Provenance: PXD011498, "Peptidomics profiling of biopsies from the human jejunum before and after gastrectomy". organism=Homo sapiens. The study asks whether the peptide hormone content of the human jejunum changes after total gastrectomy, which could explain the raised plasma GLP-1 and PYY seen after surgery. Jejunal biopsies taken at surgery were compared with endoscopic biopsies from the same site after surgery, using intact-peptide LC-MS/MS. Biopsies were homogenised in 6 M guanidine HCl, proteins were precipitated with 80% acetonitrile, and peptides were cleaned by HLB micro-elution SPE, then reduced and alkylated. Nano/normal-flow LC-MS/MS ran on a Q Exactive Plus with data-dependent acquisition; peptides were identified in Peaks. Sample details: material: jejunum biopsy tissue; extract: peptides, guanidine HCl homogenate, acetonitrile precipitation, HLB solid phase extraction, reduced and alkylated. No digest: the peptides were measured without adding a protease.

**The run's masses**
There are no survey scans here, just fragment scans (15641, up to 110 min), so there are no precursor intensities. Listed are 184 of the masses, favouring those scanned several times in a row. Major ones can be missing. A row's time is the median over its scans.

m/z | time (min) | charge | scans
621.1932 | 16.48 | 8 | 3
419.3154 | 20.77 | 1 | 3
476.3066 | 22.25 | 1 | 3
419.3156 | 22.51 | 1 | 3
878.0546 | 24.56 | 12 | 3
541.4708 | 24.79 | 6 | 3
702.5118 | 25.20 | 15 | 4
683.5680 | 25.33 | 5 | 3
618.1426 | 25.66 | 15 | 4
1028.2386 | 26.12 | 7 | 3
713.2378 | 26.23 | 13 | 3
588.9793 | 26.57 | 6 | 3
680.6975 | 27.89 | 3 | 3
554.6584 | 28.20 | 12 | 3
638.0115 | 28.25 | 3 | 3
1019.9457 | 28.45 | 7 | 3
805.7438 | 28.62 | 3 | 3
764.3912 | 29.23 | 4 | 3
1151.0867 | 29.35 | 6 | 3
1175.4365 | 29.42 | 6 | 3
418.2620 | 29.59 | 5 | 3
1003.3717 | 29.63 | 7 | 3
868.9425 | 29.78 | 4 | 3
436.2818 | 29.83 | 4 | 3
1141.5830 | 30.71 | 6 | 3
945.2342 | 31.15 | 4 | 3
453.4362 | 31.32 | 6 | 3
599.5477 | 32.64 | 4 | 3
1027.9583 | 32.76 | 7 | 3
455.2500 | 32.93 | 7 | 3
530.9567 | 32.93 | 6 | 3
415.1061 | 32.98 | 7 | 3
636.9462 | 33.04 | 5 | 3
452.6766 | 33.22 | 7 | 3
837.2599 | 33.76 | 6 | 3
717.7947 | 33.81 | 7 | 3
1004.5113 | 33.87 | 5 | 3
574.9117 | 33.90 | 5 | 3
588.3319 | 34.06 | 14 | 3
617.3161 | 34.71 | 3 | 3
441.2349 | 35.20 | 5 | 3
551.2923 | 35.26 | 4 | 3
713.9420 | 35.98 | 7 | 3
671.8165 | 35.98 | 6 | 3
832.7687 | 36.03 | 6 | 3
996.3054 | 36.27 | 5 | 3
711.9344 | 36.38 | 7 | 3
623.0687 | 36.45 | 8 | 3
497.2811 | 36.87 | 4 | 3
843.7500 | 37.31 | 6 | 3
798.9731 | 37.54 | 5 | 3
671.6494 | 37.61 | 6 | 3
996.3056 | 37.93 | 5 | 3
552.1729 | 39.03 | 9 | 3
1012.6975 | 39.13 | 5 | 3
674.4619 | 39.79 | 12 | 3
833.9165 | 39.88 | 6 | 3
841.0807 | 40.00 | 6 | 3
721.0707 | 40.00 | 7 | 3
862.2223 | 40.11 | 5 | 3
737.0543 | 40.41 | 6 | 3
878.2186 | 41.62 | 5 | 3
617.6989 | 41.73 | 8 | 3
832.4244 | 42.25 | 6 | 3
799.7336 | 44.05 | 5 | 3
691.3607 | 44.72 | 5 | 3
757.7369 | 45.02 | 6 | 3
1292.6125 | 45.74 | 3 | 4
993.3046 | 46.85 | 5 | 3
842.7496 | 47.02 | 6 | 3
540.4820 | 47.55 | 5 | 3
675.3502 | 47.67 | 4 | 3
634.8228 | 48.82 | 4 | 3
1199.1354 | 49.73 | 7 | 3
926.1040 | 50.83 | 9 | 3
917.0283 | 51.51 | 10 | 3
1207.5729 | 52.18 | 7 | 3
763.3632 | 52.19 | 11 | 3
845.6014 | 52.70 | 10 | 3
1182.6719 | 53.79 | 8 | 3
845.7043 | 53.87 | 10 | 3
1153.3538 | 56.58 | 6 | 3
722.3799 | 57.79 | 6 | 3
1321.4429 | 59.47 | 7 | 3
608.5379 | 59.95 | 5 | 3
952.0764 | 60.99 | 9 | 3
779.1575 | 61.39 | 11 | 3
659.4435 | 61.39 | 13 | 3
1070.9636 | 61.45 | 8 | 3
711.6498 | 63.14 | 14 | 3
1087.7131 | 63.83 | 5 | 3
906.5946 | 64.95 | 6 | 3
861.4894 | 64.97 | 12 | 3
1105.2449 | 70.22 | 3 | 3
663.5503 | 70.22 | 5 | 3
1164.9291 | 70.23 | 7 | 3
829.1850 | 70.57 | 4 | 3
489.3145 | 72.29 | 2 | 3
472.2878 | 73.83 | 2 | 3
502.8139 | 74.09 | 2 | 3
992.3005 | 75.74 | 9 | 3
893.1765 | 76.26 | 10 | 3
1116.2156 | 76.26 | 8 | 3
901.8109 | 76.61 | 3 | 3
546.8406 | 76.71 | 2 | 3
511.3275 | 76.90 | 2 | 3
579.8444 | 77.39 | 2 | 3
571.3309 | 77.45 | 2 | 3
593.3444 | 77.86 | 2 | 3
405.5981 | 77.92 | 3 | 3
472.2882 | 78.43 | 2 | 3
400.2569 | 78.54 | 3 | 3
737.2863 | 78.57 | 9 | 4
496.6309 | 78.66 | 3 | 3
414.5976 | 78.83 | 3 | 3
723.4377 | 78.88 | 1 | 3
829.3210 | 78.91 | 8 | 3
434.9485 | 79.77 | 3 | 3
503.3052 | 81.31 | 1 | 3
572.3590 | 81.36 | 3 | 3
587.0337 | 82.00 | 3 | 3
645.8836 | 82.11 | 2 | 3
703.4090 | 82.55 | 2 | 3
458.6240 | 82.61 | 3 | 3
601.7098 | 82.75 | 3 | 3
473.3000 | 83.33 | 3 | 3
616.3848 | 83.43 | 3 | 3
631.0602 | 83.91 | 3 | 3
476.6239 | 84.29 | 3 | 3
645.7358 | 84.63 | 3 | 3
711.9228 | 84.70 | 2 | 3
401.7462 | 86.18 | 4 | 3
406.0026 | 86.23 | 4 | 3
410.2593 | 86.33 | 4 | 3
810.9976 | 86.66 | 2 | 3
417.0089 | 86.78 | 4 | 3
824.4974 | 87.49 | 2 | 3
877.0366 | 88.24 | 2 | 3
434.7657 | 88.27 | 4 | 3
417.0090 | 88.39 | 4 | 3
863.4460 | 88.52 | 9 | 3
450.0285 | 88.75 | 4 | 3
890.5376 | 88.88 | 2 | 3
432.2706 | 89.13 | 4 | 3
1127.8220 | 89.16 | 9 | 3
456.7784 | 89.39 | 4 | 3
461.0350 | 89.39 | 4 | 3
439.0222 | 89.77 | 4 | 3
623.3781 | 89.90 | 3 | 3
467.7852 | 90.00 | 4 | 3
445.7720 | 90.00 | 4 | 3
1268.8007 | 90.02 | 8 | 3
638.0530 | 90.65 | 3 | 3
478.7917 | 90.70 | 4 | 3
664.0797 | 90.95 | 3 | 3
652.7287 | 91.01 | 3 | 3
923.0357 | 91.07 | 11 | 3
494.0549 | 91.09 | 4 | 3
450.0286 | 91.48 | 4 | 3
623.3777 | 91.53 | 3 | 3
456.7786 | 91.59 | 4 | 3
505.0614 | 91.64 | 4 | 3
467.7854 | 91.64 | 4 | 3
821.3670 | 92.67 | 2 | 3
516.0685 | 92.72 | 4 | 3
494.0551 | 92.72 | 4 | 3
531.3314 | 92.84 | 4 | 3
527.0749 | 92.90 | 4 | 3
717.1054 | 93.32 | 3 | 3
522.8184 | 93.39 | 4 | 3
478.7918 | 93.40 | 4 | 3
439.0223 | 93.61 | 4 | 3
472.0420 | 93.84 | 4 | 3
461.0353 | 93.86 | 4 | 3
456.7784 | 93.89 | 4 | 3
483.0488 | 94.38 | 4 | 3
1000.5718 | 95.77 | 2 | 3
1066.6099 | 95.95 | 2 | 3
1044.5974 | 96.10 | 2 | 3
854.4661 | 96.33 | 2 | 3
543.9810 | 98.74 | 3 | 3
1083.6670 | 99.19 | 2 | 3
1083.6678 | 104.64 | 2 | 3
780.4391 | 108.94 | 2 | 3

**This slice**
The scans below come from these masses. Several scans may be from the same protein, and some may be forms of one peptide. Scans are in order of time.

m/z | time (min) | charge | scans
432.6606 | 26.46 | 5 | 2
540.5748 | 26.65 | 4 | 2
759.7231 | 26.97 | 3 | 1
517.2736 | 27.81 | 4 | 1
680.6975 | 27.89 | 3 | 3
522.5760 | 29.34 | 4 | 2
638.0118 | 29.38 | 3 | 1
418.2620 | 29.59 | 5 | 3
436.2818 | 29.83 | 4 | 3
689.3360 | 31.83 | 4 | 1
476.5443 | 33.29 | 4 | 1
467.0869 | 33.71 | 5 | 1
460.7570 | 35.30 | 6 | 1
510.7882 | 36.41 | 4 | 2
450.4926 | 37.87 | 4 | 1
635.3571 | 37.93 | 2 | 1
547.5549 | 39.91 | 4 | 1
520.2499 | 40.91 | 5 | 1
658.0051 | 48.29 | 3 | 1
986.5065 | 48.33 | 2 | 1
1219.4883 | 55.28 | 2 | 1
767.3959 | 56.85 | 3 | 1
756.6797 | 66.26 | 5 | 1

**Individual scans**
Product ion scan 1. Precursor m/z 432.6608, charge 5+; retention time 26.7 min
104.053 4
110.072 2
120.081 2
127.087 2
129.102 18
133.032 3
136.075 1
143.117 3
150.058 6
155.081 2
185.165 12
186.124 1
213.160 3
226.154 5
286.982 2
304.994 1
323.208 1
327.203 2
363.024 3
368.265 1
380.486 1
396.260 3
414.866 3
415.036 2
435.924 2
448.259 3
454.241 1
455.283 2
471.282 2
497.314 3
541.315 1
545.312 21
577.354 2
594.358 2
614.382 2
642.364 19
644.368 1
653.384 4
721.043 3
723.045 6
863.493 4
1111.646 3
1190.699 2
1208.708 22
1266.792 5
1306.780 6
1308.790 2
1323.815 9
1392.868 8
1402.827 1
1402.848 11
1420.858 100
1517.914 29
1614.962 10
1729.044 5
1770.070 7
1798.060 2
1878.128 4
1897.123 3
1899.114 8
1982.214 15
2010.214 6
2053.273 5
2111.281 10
Fragment assignments: imm M = 104.053; internal GP-CO = 127.087; y1 = 150.058; internal GP = 155.081; a2 = 185.165; internal GK = 186.124; b2 = 213.160; internal PK = 226.154; internal PPK = 323.208; internal PKGL = 396.260; y4 = 448.259; b13+++ = 455.283; y5 = 545.312; y6 = 642.364; a14 = 1392.868; b14-H2O = 1402.848; b14 = 1420.858; b15 = 1517.914; b16 = 1614.962; b19 = 1897.123; a20 = 1982.214; b20 = 2010.214
Best candidate: LVKEKKLQGKGPGGPPPKGLM
Conf.: 90%
Source protein: Gastrokine-1 (GKN1, Q9NS71)

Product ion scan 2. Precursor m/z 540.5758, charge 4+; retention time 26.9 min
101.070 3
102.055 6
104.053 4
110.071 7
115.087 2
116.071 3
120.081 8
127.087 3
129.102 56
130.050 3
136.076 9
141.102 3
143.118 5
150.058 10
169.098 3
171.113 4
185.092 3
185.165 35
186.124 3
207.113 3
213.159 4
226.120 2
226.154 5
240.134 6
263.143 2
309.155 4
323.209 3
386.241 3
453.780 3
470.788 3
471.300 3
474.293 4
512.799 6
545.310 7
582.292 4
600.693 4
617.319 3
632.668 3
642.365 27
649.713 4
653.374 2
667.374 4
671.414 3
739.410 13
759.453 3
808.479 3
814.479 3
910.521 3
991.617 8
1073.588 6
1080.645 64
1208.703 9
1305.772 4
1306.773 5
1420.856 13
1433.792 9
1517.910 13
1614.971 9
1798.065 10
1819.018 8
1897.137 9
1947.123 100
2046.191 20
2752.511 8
The same neutral mass as scan 1, in a different charge state and at about the same time. Shared peaks include that scan's b2, b14, b15, b16, b19, y1, y5 and y6.
Fragment assignments: imm Q = 101.070; imm E = 102.055; imm M = 104.053; internal GL-CO = 143.118; y1 = 150.058; internal GL = 171.113; a2 = 185.165; internal GK = 186.124; b2 = 213.159; internal PK = 226.154; y2 = 263.143; internal PGGP = 309.155; b8+++ = 323.209; internal KEK = 386.241; b14+++ = 474.293; y5 = 545.310; y6 = 642.365; y19+++ = 649.713; y7 = 739.410; b15++ = 759.453; b14 = 1420.856; y15 = 1433.792; b15 = 1517.910; b16 = 1614.971; y18 = 1819.018; b19 = 1897.137; y19 = 1947.123; y20 = 2046.191
Best candidate: LVKEKKLQGKGPGGPPPKGLM
Conf.: 99%
Source protein: Gastrokine-1 (GKN1, Q9NS71)

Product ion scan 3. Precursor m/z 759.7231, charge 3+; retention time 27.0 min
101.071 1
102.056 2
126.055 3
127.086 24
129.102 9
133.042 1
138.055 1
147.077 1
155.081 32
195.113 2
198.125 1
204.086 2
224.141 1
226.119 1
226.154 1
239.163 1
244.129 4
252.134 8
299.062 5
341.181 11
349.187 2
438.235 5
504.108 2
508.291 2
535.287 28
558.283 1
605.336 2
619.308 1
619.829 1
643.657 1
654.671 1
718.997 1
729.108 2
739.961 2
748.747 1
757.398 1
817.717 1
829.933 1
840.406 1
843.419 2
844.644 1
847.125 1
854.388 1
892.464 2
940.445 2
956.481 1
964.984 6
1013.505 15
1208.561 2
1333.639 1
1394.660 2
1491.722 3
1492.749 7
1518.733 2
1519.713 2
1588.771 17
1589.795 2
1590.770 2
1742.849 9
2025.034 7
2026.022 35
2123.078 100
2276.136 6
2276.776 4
Fragment assignments: imm Q = 101.071; a2 = 127.086; y1 = 147.077; b2 = 155.081; internal PP = 195.113; a3 = 224.141; y2-H2O = 226.119; internal KP = 226.154; y2 = 244.129; b3 = 252.134; y3 = 341.181; b4 = 349.187; y4 = 438.235; internal PPQGK = 508.291; y5 = 535.287; internal PPPQGK = 605.336; y19-NH3++ = 956.481; y19++ = 964.984; y20++ = 1013.505; y15 = 1518.733; b17-NH3 = 1588.771; y20 = 2026.022; y21 = 2123.078
Best candidate: GPPPPQGKPQGPPQQGGHPPPPQ
Conf.: 90%
Source protein: Salivary acidic proline-rich phosphoprotein 1/2 (PRH1, P02810)

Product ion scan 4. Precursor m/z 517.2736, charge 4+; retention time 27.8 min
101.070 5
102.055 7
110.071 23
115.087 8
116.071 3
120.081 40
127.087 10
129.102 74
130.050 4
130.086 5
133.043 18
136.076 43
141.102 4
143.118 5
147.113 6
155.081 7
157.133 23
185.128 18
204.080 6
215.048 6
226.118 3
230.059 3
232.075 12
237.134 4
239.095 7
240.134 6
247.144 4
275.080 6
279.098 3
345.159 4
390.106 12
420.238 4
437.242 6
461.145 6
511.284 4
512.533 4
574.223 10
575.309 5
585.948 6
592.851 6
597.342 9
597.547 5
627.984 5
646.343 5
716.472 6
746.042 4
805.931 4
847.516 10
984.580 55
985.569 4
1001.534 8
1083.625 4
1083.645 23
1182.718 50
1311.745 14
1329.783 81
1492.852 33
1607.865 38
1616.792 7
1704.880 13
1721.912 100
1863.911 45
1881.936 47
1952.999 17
Fragment assignments: imm Q = 101.070; imm H = 110.071; imm F = 120.081; y1-H2O = 129.102; y1-NH3 = 130.086; imm C(cam) = 133.043; imm Y = 136.076; y1 = 147.113; a2 = 157.133; b2 = 185.128; internal AC(+57.02)-CO = 204.080; internal AC(+57.02) = 232.075; internal VH = 237.134; internal FV = 247.144; internal C(+57.02)N = 275.080; internal DY = 279.098; b3 = 345.159; internal C(+57.02)ND = 390.106; internal AC(+57.02)ND = 461.145; b5 = 574.223; y15+++ = 627.984; y6 = 716.472; y7 = 847.516; y8 = 984.580; y9 = 1083.645; y10 = 1182.718; y11 = 1329.783; y12 = 1492.852; y13 = 1607.865; y14-NH3 = 1704.880; y14 = 1721.912; y15-H2O = 1863.911; y15 = 1881.936; y16 = 1952.999
Best candidate: IAC(+57.02)NDYFVVHMKQKGKK
Conf.: 99%
Source protein: Protein S100-A10 (S100A10, P60903)

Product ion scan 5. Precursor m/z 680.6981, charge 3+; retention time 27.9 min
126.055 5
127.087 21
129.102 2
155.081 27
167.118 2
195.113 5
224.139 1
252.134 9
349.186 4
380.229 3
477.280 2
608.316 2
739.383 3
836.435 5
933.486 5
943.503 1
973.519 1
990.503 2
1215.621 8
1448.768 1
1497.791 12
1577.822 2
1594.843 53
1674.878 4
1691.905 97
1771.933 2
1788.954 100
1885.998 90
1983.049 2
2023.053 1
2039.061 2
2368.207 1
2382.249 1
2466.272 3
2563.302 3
Fragment assignments: a2 = 127.087; b2 = 155.081; internal PP-CO = 167.118; internal PP = 195.113; a3 = 224.139; b3 = 252.134; b4 = 349.186; internal PPGK = 380.229; internal PPPGK = 477.280; y12++ = 608.316; y7 = 739.383; y8 = 836.435; y9 = 933.486; y19++ = 943.503; y10 = 990.503; y12 = 1215.621; y15 = 1497.791; y16-NH3 = 1577.822; y16 = 1594.843; y17-NH3 = 1674.878; y17 = 1691.905; y18-NH3 = 1771.933; y18 = 1788.954; y19 = 1885.998; y20 = 1983.049
Best candidate: GPPPPPPGKPQGPPPQGGRPQ
Conf.: 99%
Source protein: Salivary acidic proline-rich phosphoprotein 1/2 (PRH1, P02810)

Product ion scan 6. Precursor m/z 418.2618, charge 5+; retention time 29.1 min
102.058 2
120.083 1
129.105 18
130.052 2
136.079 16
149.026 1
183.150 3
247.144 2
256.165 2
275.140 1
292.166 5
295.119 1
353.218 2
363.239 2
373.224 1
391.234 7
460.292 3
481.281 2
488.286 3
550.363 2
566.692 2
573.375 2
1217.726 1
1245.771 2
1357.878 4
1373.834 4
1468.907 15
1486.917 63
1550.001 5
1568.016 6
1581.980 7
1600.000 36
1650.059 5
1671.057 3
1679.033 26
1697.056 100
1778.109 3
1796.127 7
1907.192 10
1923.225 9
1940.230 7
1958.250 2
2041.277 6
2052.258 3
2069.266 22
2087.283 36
Fragment assignments: y1-H2O = 130.052; b2-NH3 = 275.140; b2 = 292.166; a3 = 363.239; b3-H2O = 373.224; b3 = 391.234; a4 = 460.292; b4 = 488.286; y10 = 1217.726; y11 = 1373.834; y12-H2O = 1468.907; y12 = 1486.917; y13-H2O = 1581.980; y13 = 1600.000; y14-H2O = 1679.033; y14 = 1697.056; y15-H2O = 1778.109; y15 = 1796.127; y16-NH3 = 1907.192; b16 = 1940.230; precursor = 2087.283
Best candidate: YKVPLIRKKSLRRTLSE
Conf.: 99%
Source protein: Pepsin A-4 (PGA4, P0DJD7) (or a close relative)

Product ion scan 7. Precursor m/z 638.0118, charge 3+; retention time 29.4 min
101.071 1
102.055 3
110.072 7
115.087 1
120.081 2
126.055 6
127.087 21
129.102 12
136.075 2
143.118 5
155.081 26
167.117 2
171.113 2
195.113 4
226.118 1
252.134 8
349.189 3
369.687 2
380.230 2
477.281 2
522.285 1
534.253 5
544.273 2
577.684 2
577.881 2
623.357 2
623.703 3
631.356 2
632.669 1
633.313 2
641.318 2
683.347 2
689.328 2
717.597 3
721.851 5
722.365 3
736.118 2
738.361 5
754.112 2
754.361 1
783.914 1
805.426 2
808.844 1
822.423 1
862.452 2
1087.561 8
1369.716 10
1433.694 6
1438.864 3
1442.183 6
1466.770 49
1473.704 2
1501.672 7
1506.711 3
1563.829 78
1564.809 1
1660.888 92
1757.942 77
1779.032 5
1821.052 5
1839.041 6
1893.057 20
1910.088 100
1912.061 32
Against scan 5, the neutral mass is about 128.06 Da lighter. The peaks in common include that scan's b2, b3 and b4. Moved by the same mass: scan 5's y9 to 805.426 (y8 here), y10 to 862.452 (y9 here), y12 to 1087.561 (y11 here), y16 to 1466.770 (y15 here), y17 to 1563.829 (y16 here).
Fragment assignments: imm Q = 101.071; a2 = 127.087; b2 = 155.081; internal PP-CO = 167.117; internal PP = 195.113; internal PQ = 226.118; b3 = 252.134; b4 = 349.189; internal PPGK = 380.230; internal PPPGK = 477.281; y8 = 805.426; y9 = 862.452; y11 = 1087.561; y15 = 1466.770; y16 = 1563.829; y17 = 1660.888; y18 = 1757.942
Best candidate: GPPPPPPGKPQGPPPQGGRP
Conf.: 90%
Source protein: Salivary acidic proline-rich phosphoprotein 1/2 (PRH1, P02810)

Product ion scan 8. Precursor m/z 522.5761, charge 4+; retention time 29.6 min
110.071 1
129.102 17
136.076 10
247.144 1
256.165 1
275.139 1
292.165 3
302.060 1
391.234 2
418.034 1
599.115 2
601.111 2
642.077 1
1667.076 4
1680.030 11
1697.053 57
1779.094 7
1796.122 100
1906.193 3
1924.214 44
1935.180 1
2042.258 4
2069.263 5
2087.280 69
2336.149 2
The same neutral mass as scan 6, at another charge. The peaks in common include that scan's b2, b3, y14 and y15.
Fragment assignments: imm Y = 136.076; b2-NH3 = 275.139; b2 = 292.165; b3 = 391.234; y16+++ = 642.077; y14-NH3 = 1680.030; y14 = 1697.053; y15-NH3 = 1779.094; y15 = 1796.122; y16-H2O = 1906.193; y16 = 1924.214; precursor = 2087.280
Best candidate: YKVPLIRKKSLRRTLSE
Conf.: 60%
Source protein: Pepsin A-4 (PGA4, P0DJD7) (or a close relative), if the peptide is right

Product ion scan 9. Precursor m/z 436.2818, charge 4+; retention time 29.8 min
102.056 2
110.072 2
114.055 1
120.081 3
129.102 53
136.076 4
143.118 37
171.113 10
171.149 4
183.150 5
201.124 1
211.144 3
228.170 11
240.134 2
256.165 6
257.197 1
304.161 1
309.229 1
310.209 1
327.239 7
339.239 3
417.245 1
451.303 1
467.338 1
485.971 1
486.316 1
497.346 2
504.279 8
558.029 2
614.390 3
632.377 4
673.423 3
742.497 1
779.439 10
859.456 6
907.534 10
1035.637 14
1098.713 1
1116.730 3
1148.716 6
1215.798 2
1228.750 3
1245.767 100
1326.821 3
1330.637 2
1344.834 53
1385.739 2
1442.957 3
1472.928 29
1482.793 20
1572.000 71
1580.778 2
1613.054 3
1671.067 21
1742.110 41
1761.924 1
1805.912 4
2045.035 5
Fragment assignments: imm E = 102.056; imm F = 120.081; a2 = 143.118; b2 = 171.113; internal PL-CO = 183.150; internal SI = 201.124; internal PL = 211.144; internal VK = 228.170; internal KK = 257.197; y2 = 304.161; internal VVK = 327.239; internal PLK = 339.239; y3 = 417.245; internal PLKK = 467.338; b5 = 497.346; y4 = 504.279; y5 = 632.377; internal PLKKFK = 742.497; y6 = 779.439; y7 = 907.534; y8 = 1035.637; y9 = 1148.716; y10-NH3 = 1228.750; y10 = 1245.767; y11-H2O = 1326.821; y11 = 1344.834; y12 = 1472.928; y13 = 1572.000; y14 = 1671.067; precursor = 1742.110
Best candidate: AVVKVPLKKFKSIRE
Conf.: 99%
Source protein: Gastricsin (PGC, P20142)

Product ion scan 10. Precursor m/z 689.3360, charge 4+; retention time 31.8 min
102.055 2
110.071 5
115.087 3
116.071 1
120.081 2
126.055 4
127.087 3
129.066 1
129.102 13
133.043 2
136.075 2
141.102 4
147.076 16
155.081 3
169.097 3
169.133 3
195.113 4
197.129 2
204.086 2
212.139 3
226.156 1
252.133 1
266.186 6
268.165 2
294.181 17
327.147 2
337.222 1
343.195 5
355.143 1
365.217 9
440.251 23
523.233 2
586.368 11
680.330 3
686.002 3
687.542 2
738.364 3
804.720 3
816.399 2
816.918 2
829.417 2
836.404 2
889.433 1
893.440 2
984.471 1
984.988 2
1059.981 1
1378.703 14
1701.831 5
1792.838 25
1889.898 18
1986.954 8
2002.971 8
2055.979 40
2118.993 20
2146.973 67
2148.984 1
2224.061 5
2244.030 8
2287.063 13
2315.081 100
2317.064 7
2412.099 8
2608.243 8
Fragment assignments: imm E = 102.055; y2-H2O = 129.066; imm C(cam) = 133.043; internal PA-CO = 141.102; y2 = 147.076; internal PA = 169.097; internal PV-CO = 169.133; internal PP = 195.113; internal PV = 197.129; internal PVA = 268.165; internal PPV = 294.181; b3 = 343.195; internal C(+57.02)PP = 355.143; internal APPV = 365.217; y5 = 440.251; internal PPC(+57.02)PA = 523.233; b20+++ = 804.720; b13++ = 816.918; b16-H2O++ = 984.988; b14 = 1792.838; b15 = 1889.898; b16 = 1986.954; a17 = 2118.993; b17 = 2146.973; b18 = 2244.030; a19 = 2287.063; b19 = 2315.081; b20 = 2412.099; b22 = 2608.243
Best candidate: KVDKTVERKC(+57.02)C(+57.02)VEC(+57.02)PPC(+57.02)PAPPVAG
Conf.: 90%
Source protein: Immunoglobulin heavy constant gamma 2 (IGHG2, P01859)

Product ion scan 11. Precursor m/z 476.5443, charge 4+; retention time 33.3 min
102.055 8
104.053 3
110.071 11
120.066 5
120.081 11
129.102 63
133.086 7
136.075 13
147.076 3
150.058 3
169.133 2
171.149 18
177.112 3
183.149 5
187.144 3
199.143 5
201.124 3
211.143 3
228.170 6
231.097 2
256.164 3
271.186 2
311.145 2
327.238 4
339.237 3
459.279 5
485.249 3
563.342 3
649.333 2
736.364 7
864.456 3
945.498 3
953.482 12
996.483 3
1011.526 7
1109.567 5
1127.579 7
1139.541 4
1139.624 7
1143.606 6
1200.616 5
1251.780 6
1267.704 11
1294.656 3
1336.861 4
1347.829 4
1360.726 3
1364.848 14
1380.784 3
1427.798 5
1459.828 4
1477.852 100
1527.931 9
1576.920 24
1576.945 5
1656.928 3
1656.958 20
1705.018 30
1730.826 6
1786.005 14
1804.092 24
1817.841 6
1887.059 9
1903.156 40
Fragment assignments: imm E = 102.055; imm M = 104.053; imm F = 120.081; y1 = 150.058; a2 = 171.149; internal PL-CO = 183.149; b2 = 199.143; internal SI = 201.124; internal PL = 211.143; internal VK = 228.170; internal ET = 231.097; b3 = 327.238; internal PLK = 339.237; y5 = 649.333; y6 = 736.364; y7 = 864.456; y8 = 1011.526; y9 = 1139.624; y12-H2O = 1459.828; y12 = 1477.852; y13 = 1576.920; y14 = 1705.018; y15 = 1804.092; precursor = 1903.156
Best candidate: VVKVPLKKFKSIRETM
Conf.: 99%
Source protein: Gastricsin (PGC, P20142)

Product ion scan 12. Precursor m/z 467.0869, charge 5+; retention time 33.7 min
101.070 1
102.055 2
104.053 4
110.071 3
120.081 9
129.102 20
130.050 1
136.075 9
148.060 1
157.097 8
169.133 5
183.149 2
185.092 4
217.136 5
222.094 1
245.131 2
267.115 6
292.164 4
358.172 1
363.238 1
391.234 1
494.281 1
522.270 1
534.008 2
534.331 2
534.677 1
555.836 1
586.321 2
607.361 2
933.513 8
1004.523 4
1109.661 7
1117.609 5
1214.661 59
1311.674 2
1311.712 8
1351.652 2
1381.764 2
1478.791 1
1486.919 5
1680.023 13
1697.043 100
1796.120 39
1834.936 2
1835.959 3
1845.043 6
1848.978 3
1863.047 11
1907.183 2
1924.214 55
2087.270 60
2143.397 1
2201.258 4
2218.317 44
Relative to scan 6, this peptide measures about 244.13 Da heavier. Shared peaks include scan 6's y12, y14 and y15.
Fragment assignments: imm E = 102.055; imm M = 104.053; y1-H2O = 130.050; imm Y = 136.075; y1 = 148.060; a2 = 217.136; b2 = 245.131; internal YK = 292.164; internal YKV = 391.234; internal MYKV = 522.270; y13+++ = 534.008; y18++ = 1109.661; y12 = 1486.919; y14-NH3 = 1680.023; y14 = 1697.043; y15 = 1796.120; y16-NH3 = 1907.183; y16 = 1924.214; y17 = 2087.270; y18 = 2218.317
Best candidate: IMYKVPLIRKKSLRRTLSE
Conf.: 90%
Source protein: Pepsin A-4 (PGA4, P0DJD7) (or a close relative)

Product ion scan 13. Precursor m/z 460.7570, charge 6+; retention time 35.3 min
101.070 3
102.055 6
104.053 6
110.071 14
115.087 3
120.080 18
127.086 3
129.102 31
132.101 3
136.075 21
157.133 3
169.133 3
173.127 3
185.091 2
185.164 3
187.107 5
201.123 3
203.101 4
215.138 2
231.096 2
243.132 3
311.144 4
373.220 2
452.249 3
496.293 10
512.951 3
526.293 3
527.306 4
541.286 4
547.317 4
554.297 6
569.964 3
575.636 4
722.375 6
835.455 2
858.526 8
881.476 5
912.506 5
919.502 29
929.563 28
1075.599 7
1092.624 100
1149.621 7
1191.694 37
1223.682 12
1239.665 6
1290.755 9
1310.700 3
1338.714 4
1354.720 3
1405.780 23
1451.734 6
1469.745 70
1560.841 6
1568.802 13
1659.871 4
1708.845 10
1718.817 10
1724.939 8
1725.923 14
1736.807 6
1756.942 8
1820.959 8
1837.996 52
Fragment assignments: imm Q = 101.070; y1-H2O = 102.055; imm M = 104.053; imm H = 110.071; imm Y = 136.075; internal TV-CO = 173.127; internal TV = 201.123; a2 = 203.101; b2 = 231.096; y6++ = 373.220; b12+++ = 452.249; y13+++ = 512.951; y7 = 858.526; y8 = 929.563; y9-NH3 = 1075.599; y9 = 1092.624; y10 = 1191.694; b11 = 1223.682; y11 = 1290.755; b12 = 1354.720; y12 = 1405.780; b13-H2O = 1451.734; b13 = 1469.745; b14 = 1568.802
Best candidate: TEHAKRKTVTAMDVVYALKRQGRT
Conf.: 90%
Source protein: Histone H4 (H4C1, P62805)

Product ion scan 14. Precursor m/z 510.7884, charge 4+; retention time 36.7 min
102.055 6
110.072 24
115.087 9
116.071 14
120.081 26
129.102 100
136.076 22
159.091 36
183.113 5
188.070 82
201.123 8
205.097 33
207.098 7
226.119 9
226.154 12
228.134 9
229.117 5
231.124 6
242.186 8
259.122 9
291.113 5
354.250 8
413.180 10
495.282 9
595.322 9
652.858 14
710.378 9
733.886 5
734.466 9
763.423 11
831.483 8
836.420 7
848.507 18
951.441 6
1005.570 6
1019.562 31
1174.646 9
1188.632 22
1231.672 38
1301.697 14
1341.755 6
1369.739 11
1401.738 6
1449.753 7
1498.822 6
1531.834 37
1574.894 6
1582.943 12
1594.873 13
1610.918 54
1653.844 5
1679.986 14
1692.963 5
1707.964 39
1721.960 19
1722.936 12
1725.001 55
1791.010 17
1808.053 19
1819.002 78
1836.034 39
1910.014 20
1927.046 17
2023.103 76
Fragment assignments: imm H = 110.072; imm F = 120.081; imm Y = 136.076; imm W = 159.091; y1 = 205.097; b2 = 242.186; y3-NH3 = 413.180; y11++ = 710.378; b6 = 734.466; internal PARKYF = 763.423; b7-NH3 = 831.483; b7 = 848.507; b13 = 1610.918; a14 = 1679.986; b14 = 1707.964; b15-NH3 = 1819.002; b15 = 1836.034; y15-NH3 = 1910.014; y15 = 1927.046
Best candidate: LKKHNLNPARKYFPQW
Conf.: 99%
Source protein: Pepsin A-4 (PGA4, P0DJD7) (or a close relative)

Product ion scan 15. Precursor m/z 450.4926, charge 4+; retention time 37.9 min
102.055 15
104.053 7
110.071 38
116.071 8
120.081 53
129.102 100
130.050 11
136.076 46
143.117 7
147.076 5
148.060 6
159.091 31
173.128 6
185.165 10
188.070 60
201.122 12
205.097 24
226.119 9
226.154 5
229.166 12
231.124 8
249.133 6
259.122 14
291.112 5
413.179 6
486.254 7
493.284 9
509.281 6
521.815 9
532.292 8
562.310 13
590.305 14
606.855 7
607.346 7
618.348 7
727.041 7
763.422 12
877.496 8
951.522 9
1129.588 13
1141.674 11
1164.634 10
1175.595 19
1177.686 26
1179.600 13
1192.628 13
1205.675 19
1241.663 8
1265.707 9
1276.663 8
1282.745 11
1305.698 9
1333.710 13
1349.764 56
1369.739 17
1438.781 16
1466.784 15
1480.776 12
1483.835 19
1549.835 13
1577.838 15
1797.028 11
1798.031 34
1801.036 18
Relative to scan 14, the neutral mass is about 241.18 Da lighter. The peaks in common include scan 14's y1. Shifted by that mass: that scan's b6 to 493.284 (b4 here), b13 to 1369.739 (b11 here), b14 to 1466.784 (b12 here).
Fragment assignments: imm H = 110.071; imm F = 120.081; imm Y = 136.076; imm W = 159.091; y1 = 205.097; b2-NH3 = 249.133; y3-NH3 = 413.179; b4 = 493.284; b13+++ = 532.292; b5-NH3 = 590.305; internal PARKYF = 763.422; y9-NH3 = 1175.595; y9 = 1192.628; b10-NH3 = 1205.675; b11 = 1369.739; b12 = 1466.784; b13-NH3 = 1577.838
Best candidate: KHNLNPARKYFPQW
Conf.: 90%
Source protein: Pepsin A-4 (PGA4, P0DJD7) (or a close relative)

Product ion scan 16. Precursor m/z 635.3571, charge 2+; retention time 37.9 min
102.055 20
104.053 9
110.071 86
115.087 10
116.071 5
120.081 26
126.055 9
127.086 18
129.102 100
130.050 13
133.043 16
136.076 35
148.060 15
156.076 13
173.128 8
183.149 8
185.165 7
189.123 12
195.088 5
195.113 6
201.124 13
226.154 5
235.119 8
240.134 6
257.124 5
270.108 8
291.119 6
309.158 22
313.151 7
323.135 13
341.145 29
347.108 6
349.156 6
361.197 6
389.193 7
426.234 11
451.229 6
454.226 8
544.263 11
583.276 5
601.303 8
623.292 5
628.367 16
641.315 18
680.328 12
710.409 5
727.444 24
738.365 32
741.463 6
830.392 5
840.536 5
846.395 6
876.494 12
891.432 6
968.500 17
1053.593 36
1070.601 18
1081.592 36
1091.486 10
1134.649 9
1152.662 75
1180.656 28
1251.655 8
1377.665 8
Fragment assignments: imm E = 102.055; y2 = 189.123; b3 = 270.108; a4 = 313.151; b4-H2O = 323.135; b4 = 341.145; a5 = 426.234; b5 = 454.226; b9 = 968.500; a10 = 1053.593; y10-NH3 = 1070.601; b10 = 1081.592; a11 = 1152.662; b11 = 1180.656
Best candidate: (-17.03)-QASAIKKEELVA
Conf.: 95%
Source protein: Secretogranin-1 (CHGB, P05060)

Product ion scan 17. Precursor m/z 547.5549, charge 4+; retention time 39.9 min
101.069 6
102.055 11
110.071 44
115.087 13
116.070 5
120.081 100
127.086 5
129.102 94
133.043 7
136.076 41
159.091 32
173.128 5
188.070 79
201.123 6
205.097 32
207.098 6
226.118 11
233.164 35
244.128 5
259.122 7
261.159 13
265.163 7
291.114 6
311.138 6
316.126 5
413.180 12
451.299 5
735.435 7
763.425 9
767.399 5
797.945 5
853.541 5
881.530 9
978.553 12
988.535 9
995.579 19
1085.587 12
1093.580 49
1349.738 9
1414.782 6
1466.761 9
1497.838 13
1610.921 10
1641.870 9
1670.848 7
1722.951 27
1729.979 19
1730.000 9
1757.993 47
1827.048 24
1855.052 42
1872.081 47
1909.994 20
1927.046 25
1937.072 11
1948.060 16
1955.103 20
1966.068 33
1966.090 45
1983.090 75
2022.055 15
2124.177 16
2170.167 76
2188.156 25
Against scan 14, the neutral mass is about 147.07 Da heavier. Shared peaks include that scan's y1 and y15. Shifted by that mass: scan 14's b6 to 881.530 (b7 here), b7 to 995.579 (b8 here), b13 to 1757.993 (b14 here), b14 to 1855.052 (b15 here), b15 to 1983.090 (b16 here).
Fragment assignments: imm Q = 101.069; imm H = 110.071; imm F = 120.081; imm Y = 136.076; imm W = 159.091; y1 = 205.097; internal PQ = 226.118; a2 = 233.164; b2 = 261.159; internal YF = 311.138; y2-NH3 = 316.126; y3-NH3 = 413.180; internal PARKYF = 763.425; y12++ = 767.399; a7 = 853.541; b7 = 881.530; b8-NH3 = 978.553; b8 = 995.579; b13 = 1610.921; y13 = 1670.848; a14 = 1730.000; b14 = 1757.993; a15 = 1827.048; b15 = 1855.052; y15 = 1927.046; a16 = 1955.103; b16-NH3 = 1966.090; b16 = 1983.090
Best candidate: FLKKHNLNPARKYFPQW
Conf.: 99%
Source protein: Pepsin A-4 (PGA4, P0DJD7) (or a close relative)

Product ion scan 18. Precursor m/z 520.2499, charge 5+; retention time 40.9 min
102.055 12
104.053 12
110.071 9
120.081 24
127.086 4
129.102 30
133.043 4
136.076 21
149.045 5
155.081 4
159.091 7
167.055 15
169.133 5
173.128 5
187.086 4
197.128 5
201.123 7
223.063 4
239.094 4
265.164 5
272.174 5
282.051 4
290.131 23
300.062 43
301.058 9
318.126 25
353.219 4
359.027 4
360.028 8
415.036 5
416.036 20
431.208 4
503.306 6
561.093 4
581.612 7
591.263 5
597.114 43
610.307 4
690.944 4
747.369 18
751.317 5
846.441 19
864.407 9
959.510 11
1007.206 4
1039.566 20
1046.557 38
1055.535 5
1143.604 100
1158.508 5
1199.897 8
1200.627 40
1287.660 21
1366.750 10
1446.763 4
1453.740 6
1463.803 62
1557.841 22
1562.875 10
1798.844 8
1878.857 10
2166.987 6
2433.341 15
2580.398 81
Fragment assignments: imm E = 102.055; imm M = 104.053; imm H = 110.071; imm F = 120.081; internal GP-CO = 127.086; imm C(cam) = 133.043; imm Y = 136.076; internal GP = 155.081; imm W = 159.091; internal IS-CO = 173.128; internal IS = 201.123; a2 = 290.131; b2 = 318.126; b3 = 431.208; b9++ = 591.263; y4 = 610.307; y5 = 747.369; y6 = 846.441; y7 = 959.510; y8 = 1046.557; y9 = 1143.604; y10 = 1200.627; y11 = 1287.660; y18 = 2166.987
Best candidate: MWISKQEYDESGPSIVHRKC(+57.02)F
Conf.: 99%
Source protein: Actin, cytoplasmic 1 (ACTB, P60709) (or a close relative)

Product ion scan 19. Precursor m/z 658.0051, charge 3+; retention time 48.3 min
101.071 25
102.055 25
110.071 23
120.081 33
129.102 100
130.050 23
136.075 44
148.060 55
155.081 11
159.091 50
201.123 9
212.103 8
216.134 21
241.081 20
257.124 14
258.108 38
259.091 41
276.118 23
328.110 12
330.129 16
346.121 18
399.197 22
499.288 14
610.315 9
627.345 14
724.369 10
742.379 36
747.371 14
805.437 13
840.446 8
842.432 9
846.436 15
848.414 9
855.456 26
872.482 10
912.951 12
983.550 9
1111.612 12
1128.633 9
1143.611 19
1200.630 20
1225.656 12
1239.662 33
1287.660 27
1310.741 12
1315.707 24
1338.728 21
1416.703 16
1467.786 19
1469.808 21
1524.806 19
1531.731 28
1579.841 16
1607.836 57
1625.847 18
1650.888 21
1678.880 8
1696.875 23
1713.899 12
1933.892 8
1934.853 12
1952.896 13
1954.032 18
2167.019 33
Fragment assignments: imm Q = 101.071; imm E = 102.055; y1-H2O = 130.050; y1 = 148.060; y2-H2O = 258.108; y2-NH3 = 259.091; y2 = 276.118; y3-NH3 = 330.129; b5 = 499.288; b6-NH3 = 610.315; b6 = 627.345; b7-H2O = 724.369; b7 = 742.379; b8 = 855.456; b9 = 983.550; b10 = 1111.612; b11 = 1239.662; a12 = 1310.741; b12 = 1338.728; b13 = 1467.786; b14 = 1524.806; b15-H2O = 1607.836; b15 = 1625.847; b16-H2O = 1678.880; b16 = 1696.875
Best candidate: (+42.01)-ASKGLQDLKQQVEGTAQE
Conf.: 99%
Source protein: Adipogenesis regulatory factor (ADIRF, Q15847)

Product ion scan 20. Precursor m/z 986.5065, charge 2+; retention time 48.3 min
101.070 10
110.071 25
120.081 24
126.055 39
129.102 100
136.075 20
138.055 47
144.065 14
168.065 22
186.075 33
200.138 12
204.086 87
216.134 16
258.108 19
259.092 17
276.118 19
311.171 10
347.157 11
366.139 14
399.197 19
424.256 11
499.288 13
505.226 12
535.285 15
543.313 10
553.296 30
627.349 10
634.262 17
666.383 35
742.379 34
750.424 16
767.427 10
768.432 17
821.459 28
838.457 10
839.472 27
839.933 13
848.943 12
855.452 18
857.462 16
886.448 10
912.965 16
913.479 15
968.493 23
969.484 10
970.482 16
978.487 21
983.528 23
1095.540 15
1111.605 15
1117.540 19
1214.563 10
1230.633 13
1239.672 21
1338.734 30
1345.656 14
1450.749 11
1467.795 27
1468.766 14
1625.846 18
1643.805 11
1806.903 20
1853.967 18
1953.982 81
The same neutral mass as scan 19, in a different charge state and at about the same time. Shared peaks include that scan's b7, b8, b10, b11, b12, b13, b15 and y2.
Fragment assignments: imm Q = 101.070; y2-H2O = 258.108; y2-NH3 = 259.092; y2 = 276.118; b3-H2O = 311.171; y3 = 347.157; b5 = 499.288; y5 = 505.226; b6 = 627.349; y6 = 634.262; b7 = 742.379; b16-H2O++ = 839.933; b16++ = 848.943; b8 = 855.452; y16++ = 886.448; b17++ = 912.965; b10 = 1111.605; y10 = 1117.540; y11 = 1230.633; b11 = 1239.672; b12 = 1338.734; y12 = 1345.656; b13-NH3 = 1450.749; b13 = 1467.795; b15 = 1625.846; y15 = 1643.805; b17-H2O = 1806.903
Best candidate: (+42.01)-ASKGLQDLKQQVEGTAQE
Conf.: 99%
Source protein: Adipogenesis regulatory factor (ADIRF, Q15847)

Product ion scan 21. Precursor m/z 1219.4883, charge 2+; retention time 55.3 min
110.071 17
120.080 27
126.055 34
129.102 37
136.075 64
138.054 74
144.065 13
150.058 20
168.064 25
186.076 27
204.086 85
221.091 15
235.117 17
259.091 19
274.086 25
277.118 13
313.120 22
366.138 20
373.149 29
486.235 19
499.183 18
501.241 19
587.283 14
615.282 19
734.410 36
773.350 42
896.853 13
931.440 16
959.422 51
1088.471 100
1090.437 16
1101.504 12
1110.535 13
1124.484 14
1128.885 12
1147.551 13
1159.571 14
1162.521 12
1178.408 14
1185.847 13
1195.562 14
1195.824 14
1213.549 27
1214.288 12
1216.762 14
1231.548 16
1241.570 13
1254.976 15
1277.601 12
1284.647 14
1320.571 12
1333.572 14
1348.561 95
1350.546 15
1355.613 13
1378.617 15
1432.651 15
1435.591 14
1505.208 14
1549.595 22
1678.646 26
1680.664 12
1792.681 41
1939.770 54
Fragment assignments: imm F = 120.080; imm Y = 136.075; y1 = 150.058; y2 = 313.120; y4 = 499.183; b4 = 501.241; a5 = 587.283; b5 = 615.282; b7 = 773.350; b15++ = 896.853; a8 = 931.440; b8 = 959.422; b9 = 1088.471; b11 = 1348.561; b12 = 1435.591; b14 = 1678.646; b16 = 1939.770
Best candidate: TRDQNGTWEMESNENFEGYM
Conf.: 99%
Source protein: Retinol-binding protein 2 (RBP2, P50120)

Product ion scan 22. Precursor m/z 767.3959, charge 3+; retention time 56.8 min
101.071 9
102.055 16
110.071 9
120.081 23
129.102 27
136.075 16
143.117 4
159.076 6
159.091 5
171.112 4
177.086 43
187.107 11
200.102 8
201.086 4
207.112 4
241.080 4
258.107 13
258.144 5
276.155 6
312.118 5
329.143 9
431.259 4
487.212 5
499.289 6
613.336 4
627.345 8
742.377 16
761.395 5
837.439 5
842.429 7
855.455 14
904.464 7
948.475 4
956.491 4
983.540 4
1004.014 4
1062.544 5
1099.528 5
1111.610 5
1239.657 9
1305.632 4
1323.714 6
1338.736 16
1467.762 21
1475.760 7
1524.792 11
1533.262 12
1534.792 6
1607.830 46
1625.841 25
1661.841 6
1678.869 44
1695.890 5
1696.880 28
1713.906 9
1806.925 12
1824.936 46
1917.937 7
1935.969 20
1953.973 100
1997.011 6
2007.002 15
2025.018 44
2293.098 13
Against scan 20, this peptide measures about 328.17 Da heavier. The peaks in common include scan 20's b5, b6, b7, b8, b10, b11, b12 and b15.
Fragment assignments: imm Q = 101.071; imm E = 102.055; internal GL-CO = 143.117; y2-H2O = 159.076; internal GL = 171.112; y2 = 177.086; internal VS = 187.107; internal AQ = 200.102; b2 = 201.086; internal QE = 258.107; y3-H2O = 258.144; y3 = 276.155; internal AQE = 329.143; b5 = 499.289; b6 = 627.345; b7 = 742.377; precursor-H2O+++ = 761.395; b8-H2O = 837.439; b8 = 855.455; b17-NH3++ = 904.464; b9 = 983.540; b19-H2O++ = 1004.014; b20++ = 1062.544; b10 = 1111.610; b11 = 1239.657; b12 = 1338.736; b13 = 1467.762; b14 = 1524.792; b15-H2O = 1607.830; b15 = 1625.841; b16-H2O = 1678.869; b16 = 1696.880; b17-H2O = 1806.925; b17 = 1824.936; b18-H2O = 1935.969; b18 = 1953.973; a19 = 1997.011; b19-H2O = 2007.002; b19 = 2025.018
Best candidate: (+42.01)-ASKGLQDLKQQVEGTAQEAVSA
Conf.: 99%
Source protein: Adipogenesis regulatory factor (ADIRF, Q15847)

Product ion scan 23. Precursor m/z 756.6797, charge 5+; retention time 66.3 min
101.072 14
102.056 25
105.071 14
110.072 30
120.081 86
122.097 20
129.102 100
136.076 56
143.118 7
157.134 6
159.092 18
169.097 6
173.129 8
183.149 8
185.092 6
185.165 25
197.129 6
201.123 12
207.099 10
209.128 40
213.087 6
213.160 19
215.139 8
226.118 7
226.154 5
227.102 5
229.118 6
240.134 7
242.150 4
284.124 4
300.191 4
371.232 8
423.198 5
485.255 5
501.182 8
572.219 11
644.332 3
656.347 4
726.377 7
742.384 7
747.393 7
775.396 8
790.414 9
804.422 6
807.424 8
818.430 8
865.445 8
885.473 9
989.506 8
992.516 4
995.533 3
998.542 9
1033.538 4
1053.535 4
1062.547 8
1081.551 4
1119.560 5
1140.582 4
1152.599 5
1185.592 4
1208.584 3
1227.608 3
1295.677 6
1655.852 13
Fragment assignments: nothing assigned
Best candidate: no peptide assigned

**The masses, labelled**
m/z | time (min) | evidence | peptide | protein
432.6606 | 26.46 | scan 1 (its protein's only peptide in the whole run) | LVKEKKLQGKGPGGPPPKGLM | GKN1 (rests on one peptide)
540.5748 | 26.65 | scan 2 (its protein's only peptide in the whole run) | LVKEKKLQGKGPGGPPPKGLM | GKN1 (rests on one peptide)
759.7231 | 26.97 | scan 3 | GPPPPQGKPQGPPQQGGHPPPPQ | PRH1
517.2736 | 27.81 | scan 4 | IAC(+57.02)NDYFVVHMKQKGKK | S100A10
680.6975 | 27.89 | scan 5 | GPPPPPPGKPQGPPPQGGRPQ | PRH1
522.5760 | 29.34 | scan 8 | YKVPLIRKKSLRRTLSE (uncertain) | PGA4 (or a close relative), if the peptide is right
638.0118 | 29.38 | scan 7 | GPPPPPPGKPQGPPPQGGRP | PRH1
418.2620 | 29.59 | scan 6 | YKVPLIRKKSLRRTLSE | PGA4 (or a close relative)
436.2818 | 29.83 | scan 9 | AVVKVPLKKFKSIRE | PGC
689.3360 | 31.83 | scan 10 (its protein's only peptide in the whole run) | KVDKTVERKC(+57.02)C(+57.02)VEC(+57.02)PPC(+57.02)PAPPVAG | IGHG2 (rests on one peptide)
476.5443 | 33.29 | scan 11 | VVKVPLKKFKSIRETM | PGC
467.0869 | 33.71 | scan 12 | IMYKVPLIRKKSLRRTLSE | PGA4 (or a close relative)
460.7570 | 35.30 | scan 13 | TEHAKRKTVTAMDVVYALKRQGRT | H4C1
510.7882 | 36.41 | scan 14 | LKKHNLNPARKYFPQW | PGA4 (or a close relative)
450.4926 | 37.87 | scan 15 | KHNLNPARKYFPQW | PGA4 (or a close relative)
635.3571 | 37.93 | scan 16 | (-17.03)-QASAIKKEELVA | CHGB
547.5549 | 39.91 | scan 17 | FLKKHNLNPARKYFPQW | PGA4 (or a close relative)
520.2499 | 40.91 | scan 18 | MWISKQEYDESGPSIVHRKC(+57.02)F | ACTB (or a close relative)
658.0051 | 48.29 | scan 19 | (+42.01)-ASKGLQDLKQQVEGTAQE | ADIRF
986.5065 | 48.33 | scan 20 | (+42.01)-ASKGLQDLKQQVEGTAQE | ADIRF
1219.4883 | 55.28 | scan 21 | TRDQNGTWEMESNENFEGYM | RBP2
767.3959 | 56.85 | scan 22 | (+42.01)-ASKGLQDLKQQVEGTAQEAVSA | ADIRF
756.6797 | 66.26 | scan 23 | unassigned | -

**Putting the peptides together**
- Scans 3, 5 and 7: 3 peptides of Salivary acidic proline-rich phosphoprotein 1/2 (PRH1, P02810). These scans cover residues 83-105 and 137-157 of its 166 residues.
- Scans 6, 12, 14, 15 and 17: 5 peptides of Pepsin A-4 (PGA4, P0DJD7). These scans cover residues 16-34 and 41-57 of its 388 residues. Each could also come from a close relative. Scan 8 may belong here too.
- Scans 9 and 11: 2 peptides of Gastricsin (PGC, P20142). These scans cover residues 17-33 of its 388 residues.
- Scans 19, 20 and 22: 2 peptides of Adipogenesis regulatory factor (ADIRF, Q15847). These scans cover residues 2-23 of its 76 residues.